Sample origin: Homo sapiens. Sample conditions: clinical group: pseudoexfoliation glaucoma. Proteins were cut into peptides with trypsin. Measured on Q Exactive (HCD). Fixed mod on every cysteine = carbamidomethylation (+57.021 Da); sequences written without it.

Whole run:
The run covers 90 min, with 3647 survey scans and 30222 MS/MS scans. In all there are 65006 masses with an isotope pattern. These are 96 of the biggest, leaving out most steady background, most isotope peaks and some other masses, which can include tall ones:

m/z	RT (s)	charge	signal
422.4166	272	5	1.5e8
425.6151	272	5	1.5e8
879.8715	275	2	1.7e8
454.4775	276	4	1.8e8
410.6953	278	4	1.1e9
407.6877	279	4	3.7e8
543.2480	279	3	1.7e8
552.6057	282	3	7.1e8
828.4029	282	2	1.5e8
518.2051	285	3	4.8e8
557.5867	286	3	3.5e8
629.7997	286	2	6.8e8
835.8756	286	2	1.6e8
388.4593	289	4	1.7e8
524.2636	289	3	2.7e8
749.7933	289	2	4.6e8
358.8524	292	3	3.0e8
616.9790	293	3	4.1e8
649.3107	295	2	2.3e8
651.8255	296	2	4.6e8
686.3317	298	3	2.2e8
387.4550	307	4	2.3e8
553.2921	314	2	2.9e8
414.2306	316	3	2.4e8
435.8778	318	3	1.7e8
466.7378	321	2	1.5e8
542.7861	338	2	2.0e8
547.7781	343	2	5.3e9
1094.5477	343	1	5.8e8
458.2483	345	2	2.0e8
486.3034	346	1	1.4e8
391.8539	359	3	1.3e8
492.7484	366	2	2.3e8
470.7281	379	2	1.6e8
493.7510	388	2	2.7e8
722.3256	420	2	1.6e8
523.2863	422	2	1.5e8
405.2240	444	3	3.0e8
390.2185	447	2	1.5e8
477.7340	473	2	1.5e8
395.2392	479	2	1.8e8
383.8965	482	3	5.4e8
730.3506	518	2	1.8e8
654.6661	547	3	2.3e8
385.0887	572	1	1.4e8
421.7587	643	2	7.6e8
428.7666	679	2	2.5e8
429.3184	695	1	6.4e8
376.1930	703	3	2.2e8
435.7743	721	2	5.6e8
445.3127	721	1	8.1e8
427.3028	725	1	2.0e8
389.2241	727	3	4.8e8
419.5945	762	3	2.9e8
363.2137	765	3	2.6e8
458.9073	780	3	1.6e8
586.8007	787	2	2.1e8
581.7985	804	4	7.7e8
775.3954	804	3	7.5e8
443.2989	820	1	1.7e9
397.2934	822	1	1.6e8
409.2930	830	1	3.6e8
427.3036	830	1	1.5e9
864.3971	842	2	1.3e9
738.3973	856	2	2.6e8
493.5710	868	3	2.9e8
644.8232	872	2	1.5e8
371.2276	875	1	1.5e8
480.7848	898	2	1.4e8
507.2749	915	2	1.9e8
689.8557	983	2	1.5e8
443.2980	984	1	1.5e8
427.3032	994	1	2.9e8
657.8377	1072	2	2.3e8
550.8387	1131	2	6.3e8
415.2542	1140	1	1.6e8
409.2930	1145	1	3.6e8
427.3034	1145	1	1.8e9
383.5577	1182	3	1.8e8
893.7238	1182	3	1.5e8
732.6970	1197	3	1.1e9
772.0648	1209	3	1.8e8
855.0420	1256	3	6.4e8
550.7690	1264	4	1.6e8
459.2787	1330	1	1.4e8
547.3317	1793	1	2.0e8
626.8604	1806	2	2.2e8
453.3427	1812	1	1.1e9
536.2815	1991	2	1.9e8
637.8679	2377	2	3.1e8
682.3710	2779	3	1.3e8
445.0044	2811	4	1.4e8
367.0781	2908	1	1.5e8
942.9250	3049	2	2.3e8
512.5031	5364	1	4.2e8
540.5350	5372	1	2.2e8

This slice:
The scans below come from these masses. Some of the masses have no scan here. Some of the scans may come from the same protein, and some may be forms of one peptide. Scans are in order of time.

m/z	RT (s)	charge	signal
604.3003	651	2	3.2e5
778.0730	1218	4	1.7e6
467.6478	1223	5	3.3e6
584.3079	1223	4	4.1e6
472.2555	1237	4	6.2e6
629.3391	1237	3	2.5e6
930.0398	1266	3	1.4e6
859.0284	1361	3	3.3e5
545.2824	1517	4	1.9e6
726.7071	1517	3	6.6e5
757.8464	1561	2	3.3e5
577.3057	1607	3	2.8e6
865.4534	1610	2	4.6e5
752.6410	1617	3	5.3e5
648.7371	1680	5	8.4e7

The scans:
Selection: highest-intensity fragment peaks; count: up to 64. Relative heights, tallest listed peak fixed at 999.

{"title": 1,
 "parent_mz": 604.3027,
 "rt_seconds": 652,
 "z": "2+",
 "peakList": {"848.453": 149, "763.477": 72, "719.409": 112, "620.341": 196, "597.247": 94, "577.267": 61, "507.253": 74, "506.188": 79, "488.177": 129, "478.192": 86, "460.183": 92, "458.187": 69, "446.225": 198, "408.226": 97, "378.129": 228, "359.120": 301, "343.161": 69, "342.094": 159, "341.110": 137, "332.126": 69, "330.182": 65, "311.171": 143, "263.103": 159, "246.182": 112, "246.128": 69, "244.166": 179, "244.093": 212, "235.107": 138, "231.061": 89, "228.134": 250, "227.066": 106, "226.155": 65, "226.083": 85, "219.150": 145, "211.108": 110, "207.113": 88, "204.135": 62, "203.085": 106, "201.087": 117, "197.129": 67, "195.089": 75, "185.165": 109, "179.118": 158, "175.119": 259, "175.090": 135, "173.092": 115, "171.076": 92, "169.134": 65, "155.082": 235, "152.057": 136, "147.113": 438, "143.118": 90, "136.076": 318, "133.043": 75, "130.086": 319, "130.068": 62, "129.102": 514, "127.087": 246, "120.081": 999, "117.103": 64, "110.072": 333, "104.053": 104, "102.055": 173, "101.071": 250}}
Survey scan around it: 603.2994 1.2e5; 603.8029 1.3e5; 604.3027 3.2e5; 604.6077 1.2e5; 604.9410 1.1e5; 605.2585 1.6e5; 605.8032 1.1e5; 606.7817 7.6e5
Fragment matches:
110.07,immonium H
129.10,y1-H2O
130.09,y1-NH3
133.04,immonium C(cam)
136.08,immonium Y
147.11,y1
195.09,b2
226.16,y2-H2O
244.17,y2
507.25,y8(2+)
Best match: HGAIYCYVPK
Estimated confidence: 90%
Protein: Carbohydrate sulfotransferase 12 (CHST12, Q9NRB3)

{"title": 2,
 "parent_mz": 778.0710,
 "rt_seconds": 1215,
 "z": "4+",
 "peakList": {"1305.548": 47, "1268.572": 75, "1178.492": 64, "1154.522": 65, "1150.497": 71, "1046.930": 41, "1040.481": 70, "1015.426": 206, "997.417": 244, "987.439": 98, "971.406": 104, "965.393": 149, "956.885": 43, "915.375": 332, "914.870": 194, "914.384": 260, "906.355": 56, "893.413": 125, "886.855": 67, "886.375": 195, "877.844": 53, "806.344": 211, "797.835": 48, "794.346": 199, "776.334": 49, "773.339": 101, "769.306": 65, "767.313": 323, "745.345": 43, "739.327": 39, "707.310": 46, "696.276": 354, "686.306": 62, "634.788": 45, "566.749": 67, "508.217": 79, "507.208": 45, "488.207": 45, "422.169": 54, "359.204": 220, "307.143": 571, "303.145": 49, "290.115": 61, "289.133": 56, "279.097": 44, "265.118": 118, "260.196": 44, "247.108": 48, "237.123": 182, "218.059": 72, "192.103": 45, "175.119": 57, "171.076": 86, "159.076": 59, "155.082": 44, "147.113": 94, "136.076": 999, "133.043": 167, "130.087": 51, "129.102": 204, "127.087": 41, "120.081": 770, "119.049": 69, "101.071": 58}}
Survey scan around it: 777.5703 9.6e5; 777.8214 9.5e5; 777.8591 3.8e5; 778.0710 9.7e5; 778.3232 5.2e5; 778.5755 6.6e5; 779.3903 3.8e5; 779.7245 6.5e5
Fragment matches:
120.08,immonium F
129.10,y1-H2O
130.09,y1-NH3
133.04,immonium C(cam)
136.08,immonium Y
147.11,y1
159.08,internal-TG
218.06,internal-GC
237.12,internal-TY-CO
247.11,internal-TY-H2O
265.12,internal-TY
289.13,y2-H2O
290.12,y2-NH3
303.15,b2-NH3
307.14,y2
422.17,y3
488.21,internal-SRED
508.22,b8(2+)
634.79,y10(2+)
696.28,b5
707.31,y5
767.31,b6
776.33,y6-H2O
794.35,y6
797.84,y14-NH3(2+)
806.34,y14(2+)
877.84,y15-NH3(2+)
893.41,y7
906.36,y16-NH3(2+)
914.38,b7
914.87,y16(2+)
915.38,y16(2+)+i
956.89,y17-NH3(2+)
965.39,y17(2+)
987.44,a8
997.42,b8-H2O
1015.43,b8
1040.48,y8
1046.93,y18(2+)
1150.50,a9
1154.52,y9
1178.49,b9
1268.57,y10
Best match: YRTCDAFTYTGCGGNDNNFVSREDCK selected as M+2
Estimated confidence: 99%
Protein: Tissue factor pathway inhibitor 2 (TFPI2, P48307)

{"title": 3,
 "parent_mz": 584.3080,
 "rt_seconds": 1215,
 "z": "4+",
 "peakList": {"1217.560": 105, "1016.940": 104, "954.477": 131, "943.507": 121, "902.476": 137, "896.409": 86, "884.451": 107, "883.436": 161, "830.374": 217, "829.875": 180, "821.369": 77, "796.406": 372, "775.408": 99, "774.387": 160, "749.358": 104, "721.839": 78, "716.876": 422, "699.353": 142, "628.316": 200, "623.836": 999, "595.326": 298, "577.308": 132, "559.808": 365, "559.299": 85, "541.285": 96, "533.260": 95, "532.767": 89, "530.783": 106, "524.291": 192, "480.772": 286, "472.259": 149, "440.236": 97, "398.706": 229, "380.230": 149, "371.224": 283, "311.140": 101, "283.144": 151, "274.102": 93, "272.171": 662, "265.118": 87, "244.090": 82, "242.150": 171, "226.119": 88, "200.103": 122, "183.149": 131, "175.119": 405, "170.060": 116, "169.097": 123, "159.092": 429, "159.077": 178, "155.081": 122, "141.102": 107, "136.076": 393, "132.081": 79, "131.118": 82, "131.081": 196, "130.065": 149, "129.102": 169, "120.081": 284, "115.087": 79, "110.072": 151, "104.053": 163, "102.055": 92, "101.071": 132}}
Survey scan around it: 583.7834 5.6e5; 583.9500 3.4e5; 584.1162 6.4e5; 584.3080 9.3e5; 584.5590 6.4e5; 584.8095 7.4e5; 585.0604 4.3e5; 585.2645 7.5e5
Fragment matches:
101.07,immonium Q
102.06,a1
120.08,immonium F
131.08,internal-AS-CO
136.08,immonium Y
141.10,internal-PA-CO
159.08,internal-AS
159.09,immonium W
169.10,internal-PA
175.12,y1
200.10,internal-GAA
265.12,a2
472.26,y8-NH3(2+)
480.77,y8(2+)
524.29,y9(2+)
559.30,b4-H2O
559.81,y10(2+)
577.31,b4
595.33,y11(2+)
623.84,y12(2+)
716.88,y13(2+)
774.39,y14(2+)
884.45,b7-H2O
902.48,b7
943.51,y17(2+)
Best match: EYRKPIDWGAASPAVQSFRR
Estimated confidence: 99%
Protein: Gamma-crystallin S (CRYGS, P22914)

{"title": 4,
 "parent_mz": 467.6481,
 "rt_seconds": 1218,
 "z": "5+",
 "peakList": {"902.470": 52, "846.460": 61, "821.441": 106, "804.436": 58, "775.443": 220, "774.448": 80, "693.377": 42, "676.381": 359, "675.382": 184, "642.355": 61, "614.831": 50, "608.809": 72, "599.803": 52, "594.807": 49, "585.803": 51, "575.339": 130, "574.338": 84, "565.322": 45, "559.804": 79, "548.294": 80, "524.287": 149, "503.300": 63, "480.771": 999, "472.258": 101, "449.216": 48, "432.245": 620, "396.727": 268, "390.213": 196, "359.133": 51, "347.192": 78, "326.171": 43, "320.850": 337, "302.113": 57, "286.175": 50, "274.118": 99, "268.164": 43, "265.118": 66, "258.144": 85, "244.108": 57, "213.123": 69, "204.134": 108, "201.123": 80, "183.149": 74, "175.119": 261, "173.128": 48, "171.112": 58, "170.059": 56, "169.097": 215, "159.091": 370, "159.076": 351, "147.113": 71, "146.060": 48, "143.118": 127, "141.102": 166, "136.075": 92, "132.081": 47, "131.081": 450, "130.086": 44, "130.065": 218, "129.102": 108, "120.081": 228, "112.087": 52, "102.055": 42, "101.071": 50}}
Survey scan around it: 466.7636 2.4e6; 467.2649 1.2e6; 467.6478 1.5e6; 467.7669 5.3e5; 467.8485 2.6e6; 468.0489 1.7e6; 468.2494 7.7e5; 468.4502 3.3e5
Same neutral mass as scan 3, in a different charge state and at about the same time. Recurring here: that scan's b7, y1, y8(2+), y9(2+) and y10(2+).
Fragment matches:
101.07,immonium Q
102.06,a1
112.09,immonium R-NH3
120.08,immonium F
131.08,internal-AS-CO
136.08,immonium Y
141.10,internal-PA-CO
143.12,internal-AV-CO
159.08,internal-AS
159.09,immonium W
169.10,internal-PA
171.11,internal-AV
175.12,y1
244.11,internal-WG
265.12,a2
268.16,internal-PAV
274.12,internal-DW-CO
302.11,internal-DW
320.85,y8(3+)
326.17,internal-PID
347.19,y5(2+)
359.13,internal-DWG
396.73,y6(2+)
432.25,y7(2+)
449.22,b3
472.26,y8-NH3(2+)
480.77,y8(2+)
524.29,y9(2+)
548.29,y4-NH3
559.80,y10(2+)
565.32,y4
599.80,b10-H2O(2+)
608.81,b10(2+)
614.83,y12-H2O(2+)
693.38,y5
846.46,y7-NH3
902.47,b7
Best match: EYRKPIDWGAASPAVQSFRR
Estimated confidence: 99%
Protein: Gamma-crystallin S (CRYGS, P22914)

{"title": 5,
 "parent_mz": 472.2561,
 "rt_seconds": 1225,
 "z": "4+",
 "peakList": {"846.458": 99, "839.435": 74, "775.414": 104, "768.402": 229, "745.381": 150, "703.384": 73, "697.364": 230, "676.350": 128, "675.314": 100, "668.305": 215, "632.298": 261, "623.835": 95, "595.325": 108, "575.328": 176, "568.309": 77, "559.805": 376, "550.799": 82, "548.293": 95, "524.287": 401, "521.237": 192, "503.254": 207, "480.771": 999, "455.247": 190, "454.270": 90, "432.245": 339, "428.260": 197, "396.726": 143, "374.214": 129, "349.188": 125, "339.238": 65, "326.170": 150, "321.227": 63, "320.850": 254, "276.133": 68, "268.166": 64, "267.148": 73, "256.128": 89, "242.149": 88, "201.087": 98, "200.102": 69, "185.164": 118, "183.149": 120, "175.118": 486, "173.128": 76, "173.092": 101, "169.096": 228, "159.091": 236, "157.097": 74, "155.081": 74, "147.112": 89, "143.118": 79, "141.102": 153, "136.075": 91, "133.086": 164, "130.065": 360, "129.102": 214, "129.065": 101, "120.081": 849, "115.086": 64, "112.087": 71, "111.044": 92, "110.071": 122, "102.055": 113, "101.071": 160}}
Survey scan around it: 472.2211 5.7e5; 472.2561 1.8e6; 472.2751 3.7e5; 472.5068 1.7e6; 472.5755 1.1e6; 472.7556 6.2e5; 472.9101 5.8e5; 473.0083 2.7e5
Compared with scan 3, the neutral mass is about 448.21 Da lighter. The peaks in common include scan 3's y1, y8(2+), y9(2+), y10(2+), y11(2+) and y12(2+).
Fragment matches:
101.07,immonium Q
112.09,immonium R-NH3
120.08,immonium F
129.07,internal-GA
141.10,internal-PA-CO
159.09,immonium W
169.10,internal-PA
175.12,y1
200.10,internal-GAA
256.13,internal-ASP
268.17,internal-PAV
320.85,y8(3+)
321.23,b3-H2O
326.17,internal-PID
339.24,b3
349.19,b6(2+)
396.73,y6(2+)
432.25,y7(2+)
480.77,y8(2+)
503.25,b10-H2O(2+)
524.29,y9(2+)
548.29,y4-NH3
550.80,y10-H2O(2+)
559.81,y10(2+)
595.33,y11(2+)
623.84,y12(2+)
676.35,y5-NH3
697.36,b6
768.40,b7
775.41,y6-NH3
839.44,b8
846.46,y7-NH3
Best match: KPIDWGAASPAVQSFRR
Estimated confidence: 99%
Protein: Gamma-crystallin S (CRYGS, P22914)

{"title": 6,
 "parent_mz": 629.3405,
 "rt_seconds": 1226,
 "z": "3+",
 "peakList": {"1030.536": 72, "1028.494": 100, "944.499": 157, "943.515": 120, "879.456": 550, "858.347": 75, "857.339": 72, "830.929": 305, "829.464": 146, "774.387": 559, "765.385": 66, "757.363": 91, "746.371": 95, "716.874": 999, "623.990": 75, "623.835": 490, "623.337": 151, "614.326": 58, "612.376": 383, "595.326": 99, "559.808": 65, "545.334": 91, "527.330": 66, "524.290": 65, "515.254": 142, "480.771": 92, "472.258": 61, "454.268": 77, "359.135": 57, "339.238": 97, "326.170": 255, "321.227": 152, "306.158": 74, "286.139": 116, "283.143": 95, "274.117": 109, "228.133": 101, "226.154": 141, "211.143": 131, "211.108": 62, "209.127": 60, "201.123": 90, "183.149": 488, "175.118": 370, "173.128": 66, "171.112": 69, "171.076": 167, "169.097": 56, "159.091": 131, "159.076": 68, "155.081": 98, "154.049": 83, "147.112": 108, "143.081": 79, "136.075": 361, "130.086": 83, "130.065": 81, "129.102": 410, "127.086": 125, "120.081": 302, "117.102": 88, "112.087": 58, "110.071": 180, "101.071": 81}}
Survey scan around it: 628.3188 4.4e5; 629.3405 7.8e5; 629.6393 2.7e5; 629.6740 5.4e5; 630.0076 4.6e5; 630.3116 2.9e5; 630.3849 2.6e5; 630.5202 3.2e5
The same neutral mass as scan 5, at another charge and at about the same time. Recurring here: that scan's b3, y1, y8(2+), y9(2+), y10(2+), y11(2+) and y12(2+).
Fragment matches:
101.07,immonium Q
112.09,immonium R-NH3
120.08,immonium F
143.08,internal-AA
159.08,internal-AS
159.09,immonium W
169.10,internal-PA
171.11,internal-AV
175.12,y1
183.15,internal-PI-CO
209.13,b2-NH3
211.14,internal-PI
226.15,b2
228.13,internal-VQ
321.23,b3-H2O
326.17,internal-PID
339.24,b3
359.14,internal-DWG
454.27,b4
472.26,y8-NH3(2+)
480.77,y8(2+)
524.29,y9(2+)
559.81,y10(2+)
595.33,y11(2+)
623.34,parent-H2O(3+)
623.84,y12(2+)
716.87,y13(2+)
765.39,y14-H2O(2+)
774.39,y14(2+)
830.93,y15(2+)
879.46,y16(2+)
943.52,y8-NH3
1030.54,y9-NH3
Best match: KPIDWGAASPAVQSFRR
Estimated confidence: 99%
Protein: Gamma-crystallin S (CRYGS, P22914)

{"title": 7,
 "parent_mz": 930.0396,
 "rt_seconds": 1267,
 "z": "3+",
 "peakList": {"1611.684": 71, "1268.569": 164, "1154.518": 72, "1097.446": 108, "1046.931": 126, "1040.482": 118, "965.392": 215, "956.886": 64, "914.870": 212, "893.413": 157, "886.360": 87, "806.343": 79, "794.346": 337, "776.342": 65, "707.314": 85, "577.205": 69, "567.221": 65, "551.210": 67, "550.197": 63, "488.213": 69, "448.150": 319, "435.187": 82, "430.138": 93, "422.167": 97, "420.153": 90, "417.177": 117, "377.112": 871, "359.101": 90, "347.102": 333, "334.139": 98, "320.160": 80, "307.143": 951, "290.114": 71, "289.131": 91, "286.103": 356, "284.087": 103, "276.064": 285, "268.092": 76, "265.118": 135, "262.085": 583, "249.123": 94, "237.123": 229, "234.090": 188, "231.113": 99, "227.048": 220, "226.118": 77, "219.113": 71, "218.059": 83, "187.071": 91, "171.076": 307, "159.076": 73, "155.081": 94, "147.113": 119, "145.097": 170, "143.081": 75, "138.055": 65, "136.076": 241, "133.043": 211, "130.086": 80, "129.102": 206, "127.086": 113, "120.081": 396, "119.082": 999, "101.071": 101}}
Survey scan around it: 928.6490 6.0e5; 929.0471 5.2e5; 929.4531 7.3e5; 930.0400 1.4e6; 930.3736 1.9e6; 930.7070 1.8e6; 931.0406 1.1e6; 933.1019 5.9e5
Fragment matches:
120.08,immonium F
129.10,y1-H2O
130.09,y1-NH3
133.04,immonium C(cam)
136.08,immonium Y
147.11,y1
159.08,internal-TG
187.07,internal-DA
218.06,internal-GC
219.11,internal-AF
231.11,internal-FT-H2O
234.09,a2
237.12,internal-TY-CO
249.12,internal-FT
262.09,b2
265.12,internal-TY
276.06,internal-CD
289.13,y2-H2O
290.11,y2-NH3
307.14,y2
320.16,internal-AFT
334.14,internal-DAF
347.10,internal-CDA
359.10,b3-H2O
377.11,b3
420.15,a4
422.17,y3
430.14,b4-H2O
435.19,internal-DAFT
448.15,b4
488.21,internal-SRED
551.21,y4
577.21,b5-H2O
707.31,y5
776.34,y6-H2O
794.35,y6
806.34,y14(2+)
886.36,y15(2+)
893.41,y7
914.87,y16(2+)
956.89,y17-NH3(2+)
965.39,y17(2+)
1040.48,y8
1046.93,y18(2+)
1097.45,y19(2+)
1154.52,y9
1268.57,y10
1611.68,y14
Best match: TCDAFTYTGCGGNDNNFVSREDCK
Estimated confidence: 99%
Protein: Tissue factor pathway inhibitor 2 (TFPI2, P48307)

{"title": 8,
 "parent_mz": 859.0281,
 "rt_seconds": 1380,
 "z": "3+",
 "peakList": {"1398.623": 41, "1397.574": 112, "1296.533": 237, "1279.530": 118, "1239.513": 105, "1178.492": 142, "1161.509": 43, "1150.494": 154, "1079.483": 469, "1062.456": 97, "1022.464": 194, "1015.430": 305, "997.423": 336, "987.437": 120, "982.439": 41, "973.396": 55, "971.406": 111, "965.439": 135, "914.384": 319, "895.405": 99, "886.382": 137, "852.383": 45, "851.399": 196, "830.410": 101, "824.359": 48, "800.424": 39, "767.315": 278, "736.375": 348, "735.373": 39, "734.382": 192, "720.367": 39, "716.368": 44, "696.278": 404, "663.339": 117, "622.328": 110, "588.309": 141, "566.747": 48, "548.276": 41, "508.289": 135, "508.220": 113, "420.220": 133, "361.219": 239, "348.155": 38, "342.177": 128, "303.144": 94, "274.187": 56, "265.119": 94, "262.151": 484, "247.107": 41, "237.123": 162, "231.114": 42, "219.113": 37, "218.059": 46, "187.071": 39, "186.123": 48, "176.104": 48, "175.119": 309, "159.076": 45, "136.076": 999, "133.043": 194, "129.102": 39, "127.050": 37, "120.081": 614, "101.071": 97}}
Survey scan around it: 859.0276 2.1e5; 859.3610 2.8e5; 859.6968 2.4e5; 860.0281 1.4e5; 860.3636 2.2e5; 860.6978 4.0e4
Fragment matches:
120.08,immonium F
133.04,immonium C(cam)
136.08,immonium Y
159.08,internal-TG
175.12,y1
187.07,internal-DA
218.06,internal-GC
219.11,internal-AF
237.12,internal-TY-CO
247.11,internal-TY-H2O
262.15,y2
265.12,internal-TY
303.14,b2-NH3
361.22,y3
508.22,b8(2+)
508.29,y4
622.33,y5
696.28,b5
736.38,y6
767.32,b6
851.40,y7
886.38,a7
914.38,b7
965.44,y8
987.44,a8
997.42,b8-H2O
1015.43,b8
1022.46,y9
1062.46,y10-NH3
1079.48,y10
1150.49,a9
1178.49,b9
1239.51,y11
1279.53,b10
1296.53,y12
1397.57,y13
Best match: YRTCDAFTYTGCGGNDNNFVSR
Estimated confidence: 99%
Protein: Tissue factor pathway inhibitor 2 (TFPI2, P48307)

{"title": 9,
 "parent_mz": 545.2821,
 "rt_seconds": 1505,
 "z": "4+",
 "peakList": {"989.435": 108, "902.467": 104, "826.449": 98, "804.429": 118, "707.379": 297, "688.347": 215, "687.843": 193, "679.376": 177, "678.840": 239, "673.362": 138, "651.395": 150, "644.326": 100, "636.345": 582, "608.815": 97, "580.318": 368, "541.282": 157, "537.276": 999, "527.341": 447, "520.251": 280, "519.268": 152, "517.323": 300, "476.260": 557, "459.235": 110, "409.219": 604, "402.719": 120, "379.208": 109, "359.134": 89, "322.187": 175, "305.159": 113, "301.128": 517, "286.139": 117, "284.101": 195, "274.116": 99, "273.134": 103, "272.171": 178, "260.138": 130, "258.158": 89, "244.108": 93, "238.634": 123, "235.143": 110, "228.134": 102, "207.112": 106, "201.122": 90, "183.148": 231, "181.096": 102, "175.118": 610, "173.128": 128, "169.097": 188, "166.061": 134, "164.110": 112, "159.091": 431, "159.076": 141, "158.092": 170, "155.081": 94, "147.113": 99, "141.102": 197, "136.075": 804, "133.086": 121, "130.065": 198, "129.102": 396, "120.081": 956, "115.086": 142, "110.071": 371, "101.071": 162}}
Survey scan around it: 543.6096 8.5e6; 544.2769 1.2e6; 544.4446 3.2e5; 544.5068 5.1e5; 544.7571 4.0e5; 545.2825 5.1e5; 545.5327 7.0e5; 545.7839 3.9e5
Compared with scan 3, the neutral mass is about 156.10 Da lighter. Recurring here: that scan's b7 and y1. Shifted by that mass, divided by the ion's charge: scan 3's y8(2+) to 402.72 (y7(2+) here).
Fragment matches:
101.07,immonium Q
120.08,immonium F
136.08,immonium Y
141.10,internal-PA-CO
158.09,y1-NH3
159.08,internal-AS
159.09,immonium W
169.10,internal-PA
175.12,y1
228.13,internal-VQ
244.11,internal-WG
260.14,y4-H2O(2+)
305.16,y2-NH3
322.19,y2
359.13,internal-DWG
402.72,y7(2+)
409.22,y3
519.27,y4-H2O
520.25,y4-NH3
537.28,y4
608.82,b10(2+)
636.35,y5
644.33,b11(2+)
678.84,b12-H2O(2+)
687.84,b12(2+)
688.35,b12(2+)+i
707.38,y6
804.43,y7
902.47,b7
Best match: EYRKPIDWGAASPAVQSFR
Estimated confidence: 99%
Protein: Gamma-crystallin S (CRYGS, P22914)

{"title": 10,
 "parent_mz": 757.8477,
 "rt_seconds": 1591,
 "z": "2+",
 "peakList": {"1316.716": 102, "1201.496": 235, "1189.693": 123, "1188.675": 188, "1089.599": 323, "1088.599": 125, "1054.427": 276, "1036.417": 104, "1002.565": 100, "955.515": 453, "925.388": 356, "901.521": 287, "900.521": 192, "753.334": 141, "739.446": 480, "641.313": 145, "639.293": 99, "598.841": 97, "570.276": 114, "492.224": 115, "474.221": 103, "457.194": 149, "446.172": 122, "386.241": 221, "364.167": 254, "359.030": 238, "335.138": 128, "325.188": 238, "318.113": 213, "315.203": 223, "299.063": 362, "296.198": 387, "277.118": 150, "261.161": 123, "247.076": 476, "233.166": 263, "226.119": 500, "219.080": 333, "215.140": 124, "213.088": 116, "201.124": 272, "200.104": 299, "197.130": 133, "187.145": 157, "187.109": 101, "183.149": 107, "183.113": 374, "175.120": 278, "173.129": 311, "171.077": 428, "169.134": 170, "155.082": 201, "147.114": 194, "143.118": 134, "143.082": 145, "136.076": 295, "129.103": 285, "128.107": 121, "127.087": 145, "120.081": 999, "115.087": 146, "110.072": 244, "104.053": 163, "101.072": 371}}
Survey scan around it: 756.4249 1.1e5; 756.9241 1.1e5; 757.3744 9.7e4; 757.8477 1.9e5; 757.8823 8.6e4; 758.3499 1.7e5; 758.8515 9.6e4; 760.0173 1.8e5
Fragment matches:
101.07,immonium Q
120.08,immonium F
129.10,y1-H2O
147.11,y1
173.13,a2
183.11,b2-H2O
201.12,b2
296.20,b3-H2O
364.17,y3
492.22,y4
639.29,y5
753.33,y6
925.39,y8
1036.42,y9-H2O
1054.43,y9
1201.50,y10
Best match: VTLFEGDNFQGCK
Estimated confidence: 99%
Protein: Beta-crystallin A2 (CRYBA2, P53672)

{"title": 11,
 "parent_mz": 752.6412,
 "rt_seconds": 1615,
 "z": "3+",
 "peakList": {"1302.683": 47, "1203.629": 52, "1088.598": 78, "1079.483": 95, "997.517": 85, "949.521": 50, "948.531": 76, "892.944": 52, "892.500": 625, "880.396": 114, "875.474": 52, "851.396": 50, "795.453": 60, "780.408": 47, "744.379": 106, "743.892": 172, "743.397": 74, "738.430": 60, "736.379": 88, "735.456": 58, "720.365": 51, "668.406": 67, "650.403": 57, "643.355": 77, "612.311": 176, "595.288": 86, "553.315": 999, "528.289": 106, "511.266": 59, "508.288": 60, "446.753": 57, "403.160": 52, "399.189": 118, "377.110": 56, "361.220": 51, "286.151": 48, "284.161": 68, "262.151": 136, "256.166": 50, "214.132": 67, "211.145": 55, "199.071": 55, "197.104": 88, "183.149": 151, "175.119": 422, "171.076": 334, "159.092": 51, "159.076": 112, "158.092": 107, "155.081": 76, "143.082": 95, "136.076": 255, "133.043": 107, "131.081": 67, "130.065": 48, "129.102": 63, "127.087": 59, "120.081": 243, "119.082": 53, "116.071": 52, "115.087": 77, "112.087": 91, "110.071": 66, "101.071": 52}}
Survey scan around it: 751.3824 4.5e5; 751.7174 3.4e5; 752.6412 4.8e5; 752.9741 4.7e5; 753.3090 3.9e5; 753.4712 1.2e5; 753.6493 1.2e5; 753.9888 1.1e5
Against scan 8, the neutral mass is about 319.16 Da lighter. The peaks in common include scan 8's y1, y2, y3, y4, y6, y7 and y10. Shifted by that mass: scan 8's b5 to 377.11 (b3 here).
Fragment matches:
112.09,immonium R-NH3
120.08,immonium F
133.04,immonium C(cam)
136.08,immonium Y
158.09,y1-NH3
175.12,y1
262.15,y2
361.22,y3
377.11,b3
508.29,y4
736.38,y6
851.40,y7
1079.48,y10
Best match: TCDAFTYTGCGGNDNNFVSR
Estimated confidence: 90%
Protein: Tissue factor pathway inhibitor 2 (TFPI2, P48307)

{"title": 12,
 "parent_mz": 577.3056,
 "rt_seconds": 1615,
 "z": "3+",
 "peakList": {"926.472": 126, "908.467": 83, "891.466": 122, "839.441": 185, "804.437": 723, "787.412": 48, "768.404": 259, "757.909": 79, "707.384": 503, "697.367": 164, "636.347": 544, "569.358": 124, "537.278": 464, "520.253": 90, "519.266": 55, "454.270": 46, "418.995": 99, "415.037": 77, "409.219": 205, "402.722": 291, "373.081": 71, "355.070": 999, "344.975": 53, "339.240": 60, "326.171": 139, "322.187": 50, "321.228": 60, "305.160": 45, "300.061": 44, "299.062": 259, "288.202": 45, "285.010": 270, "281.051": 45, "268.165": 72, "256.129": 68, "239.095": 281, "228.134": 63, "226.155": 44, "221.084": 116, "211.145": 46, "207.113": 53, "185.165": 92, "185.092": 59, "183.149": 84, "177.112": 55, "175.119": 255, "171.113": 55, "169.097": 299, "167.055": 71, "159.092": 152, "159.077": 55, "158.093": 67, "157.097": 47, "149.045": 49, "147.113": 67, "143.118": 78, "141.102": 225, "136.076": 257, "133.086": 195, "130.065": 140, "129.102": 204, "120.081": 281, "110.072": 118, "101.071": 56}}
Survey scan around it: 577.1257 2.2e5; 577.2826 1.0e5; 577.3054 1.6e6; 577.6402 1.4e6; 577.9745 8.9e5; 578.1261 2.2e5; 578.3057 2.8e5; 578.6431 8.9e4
Relative to scan 5, the neutral mass is about 156.10 Da lighter. Recurring here: that scan's b3, b6, b7, b8 and y1. Shifted by that mass, divided by the ion's charge: that scan's y8(2+) to 402.72 (y7(2+) here).
Fragment matches:
101.07,immonium Q
120.08,immonium F
141.10,internal-PA-CO
143.12,internal-AV-CO
157.10,internal-SP-CO
158.09,y1-NH3
159.08,internal-AS
159.09,immonium W
169.10,internal-PA
171.11,internal-AV
175.12,y1
183.15,internal-PI-CO
185.09,internal-SP
211.15,internal-PI
226.16,b2
228.13,internal-VQ
256.13,internal-ASP
268.17,internal-PAV
305.16,y2-NH3
321.23,b3-H2O
322.19,y2
326.17,internal-PID
339.24,b3
402.72,y7(2+)
409.22,y3
454.27,b4
519.27,y4-H2O
520.25,y4-NH3
537.28,y4
636.35,y5
697.37,b6
707.38,y6
768.40,b7
787.41,y7-NH3
804.44,y7
839.44,b8
891.47,y8
908.47,b9-H2O
926.47,b9
Best match: KPIDWGAASPAVQSFR
Estimated confidence: 99%
Protein: Gamma-crystallin S (CRYGS, P22914)

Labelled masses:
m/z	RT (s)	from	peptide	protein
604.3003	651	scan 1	HGAIYCYVPK	CHST12
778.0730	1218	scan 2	YRTCDAFTYTGCGGNDNNFVSREDCK selected as M+2	TFPI2
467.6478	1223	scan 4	EYRKPIDWGAASPAVQSFRR	CRYGS
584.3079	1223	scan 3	EYRKPIDWGAASPAVQSFRR	CRYGS
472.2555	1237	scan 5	KPIDWGAASPAVQSFRR	CRYGS
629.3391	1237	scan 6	KPIDWGAASPAVQSFRR	CRYGS
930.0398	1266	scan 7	TCDAFTYTGCGGNDNNFVSREDCK	TFPI2
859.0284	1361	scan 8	YRTCDAFTYTGCGGNDNNFVSR	TFPI2
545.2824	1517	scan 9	EYRKPIDWGAASPAVQSFR	CRYGS
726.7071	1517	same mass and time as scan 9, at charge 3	EYRKPIDWGAASPAVQSFR	CRYGS
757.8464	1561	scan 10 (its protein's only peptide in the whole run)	VTLFEGDNFQGCK	CRYBA2 (rests on one peptide)
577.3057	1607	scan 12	KPIDWGAASPAVQSFR	CRYGS
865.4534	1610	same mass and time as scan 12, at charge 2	KPIDWGAASPAVQSFR	CRYGS
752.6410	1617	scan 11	TCDAFTYTGCGGNDNNFVSR	TFPI2
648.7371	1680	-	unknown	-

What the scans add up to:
- Scans 2, 7, 8 and 11: 4 peptides of Tissue factor pathway inhibitor 2 (TFPI2, P48307). These scans cover residues 180-205 of its 235 residues.
- Scans 3, 4, 5, 6, 9 and 12: 4 peptides of Gamma-crystallin S (CRYGS, P22914). These scans cover residues 156-175 of its 178 residues.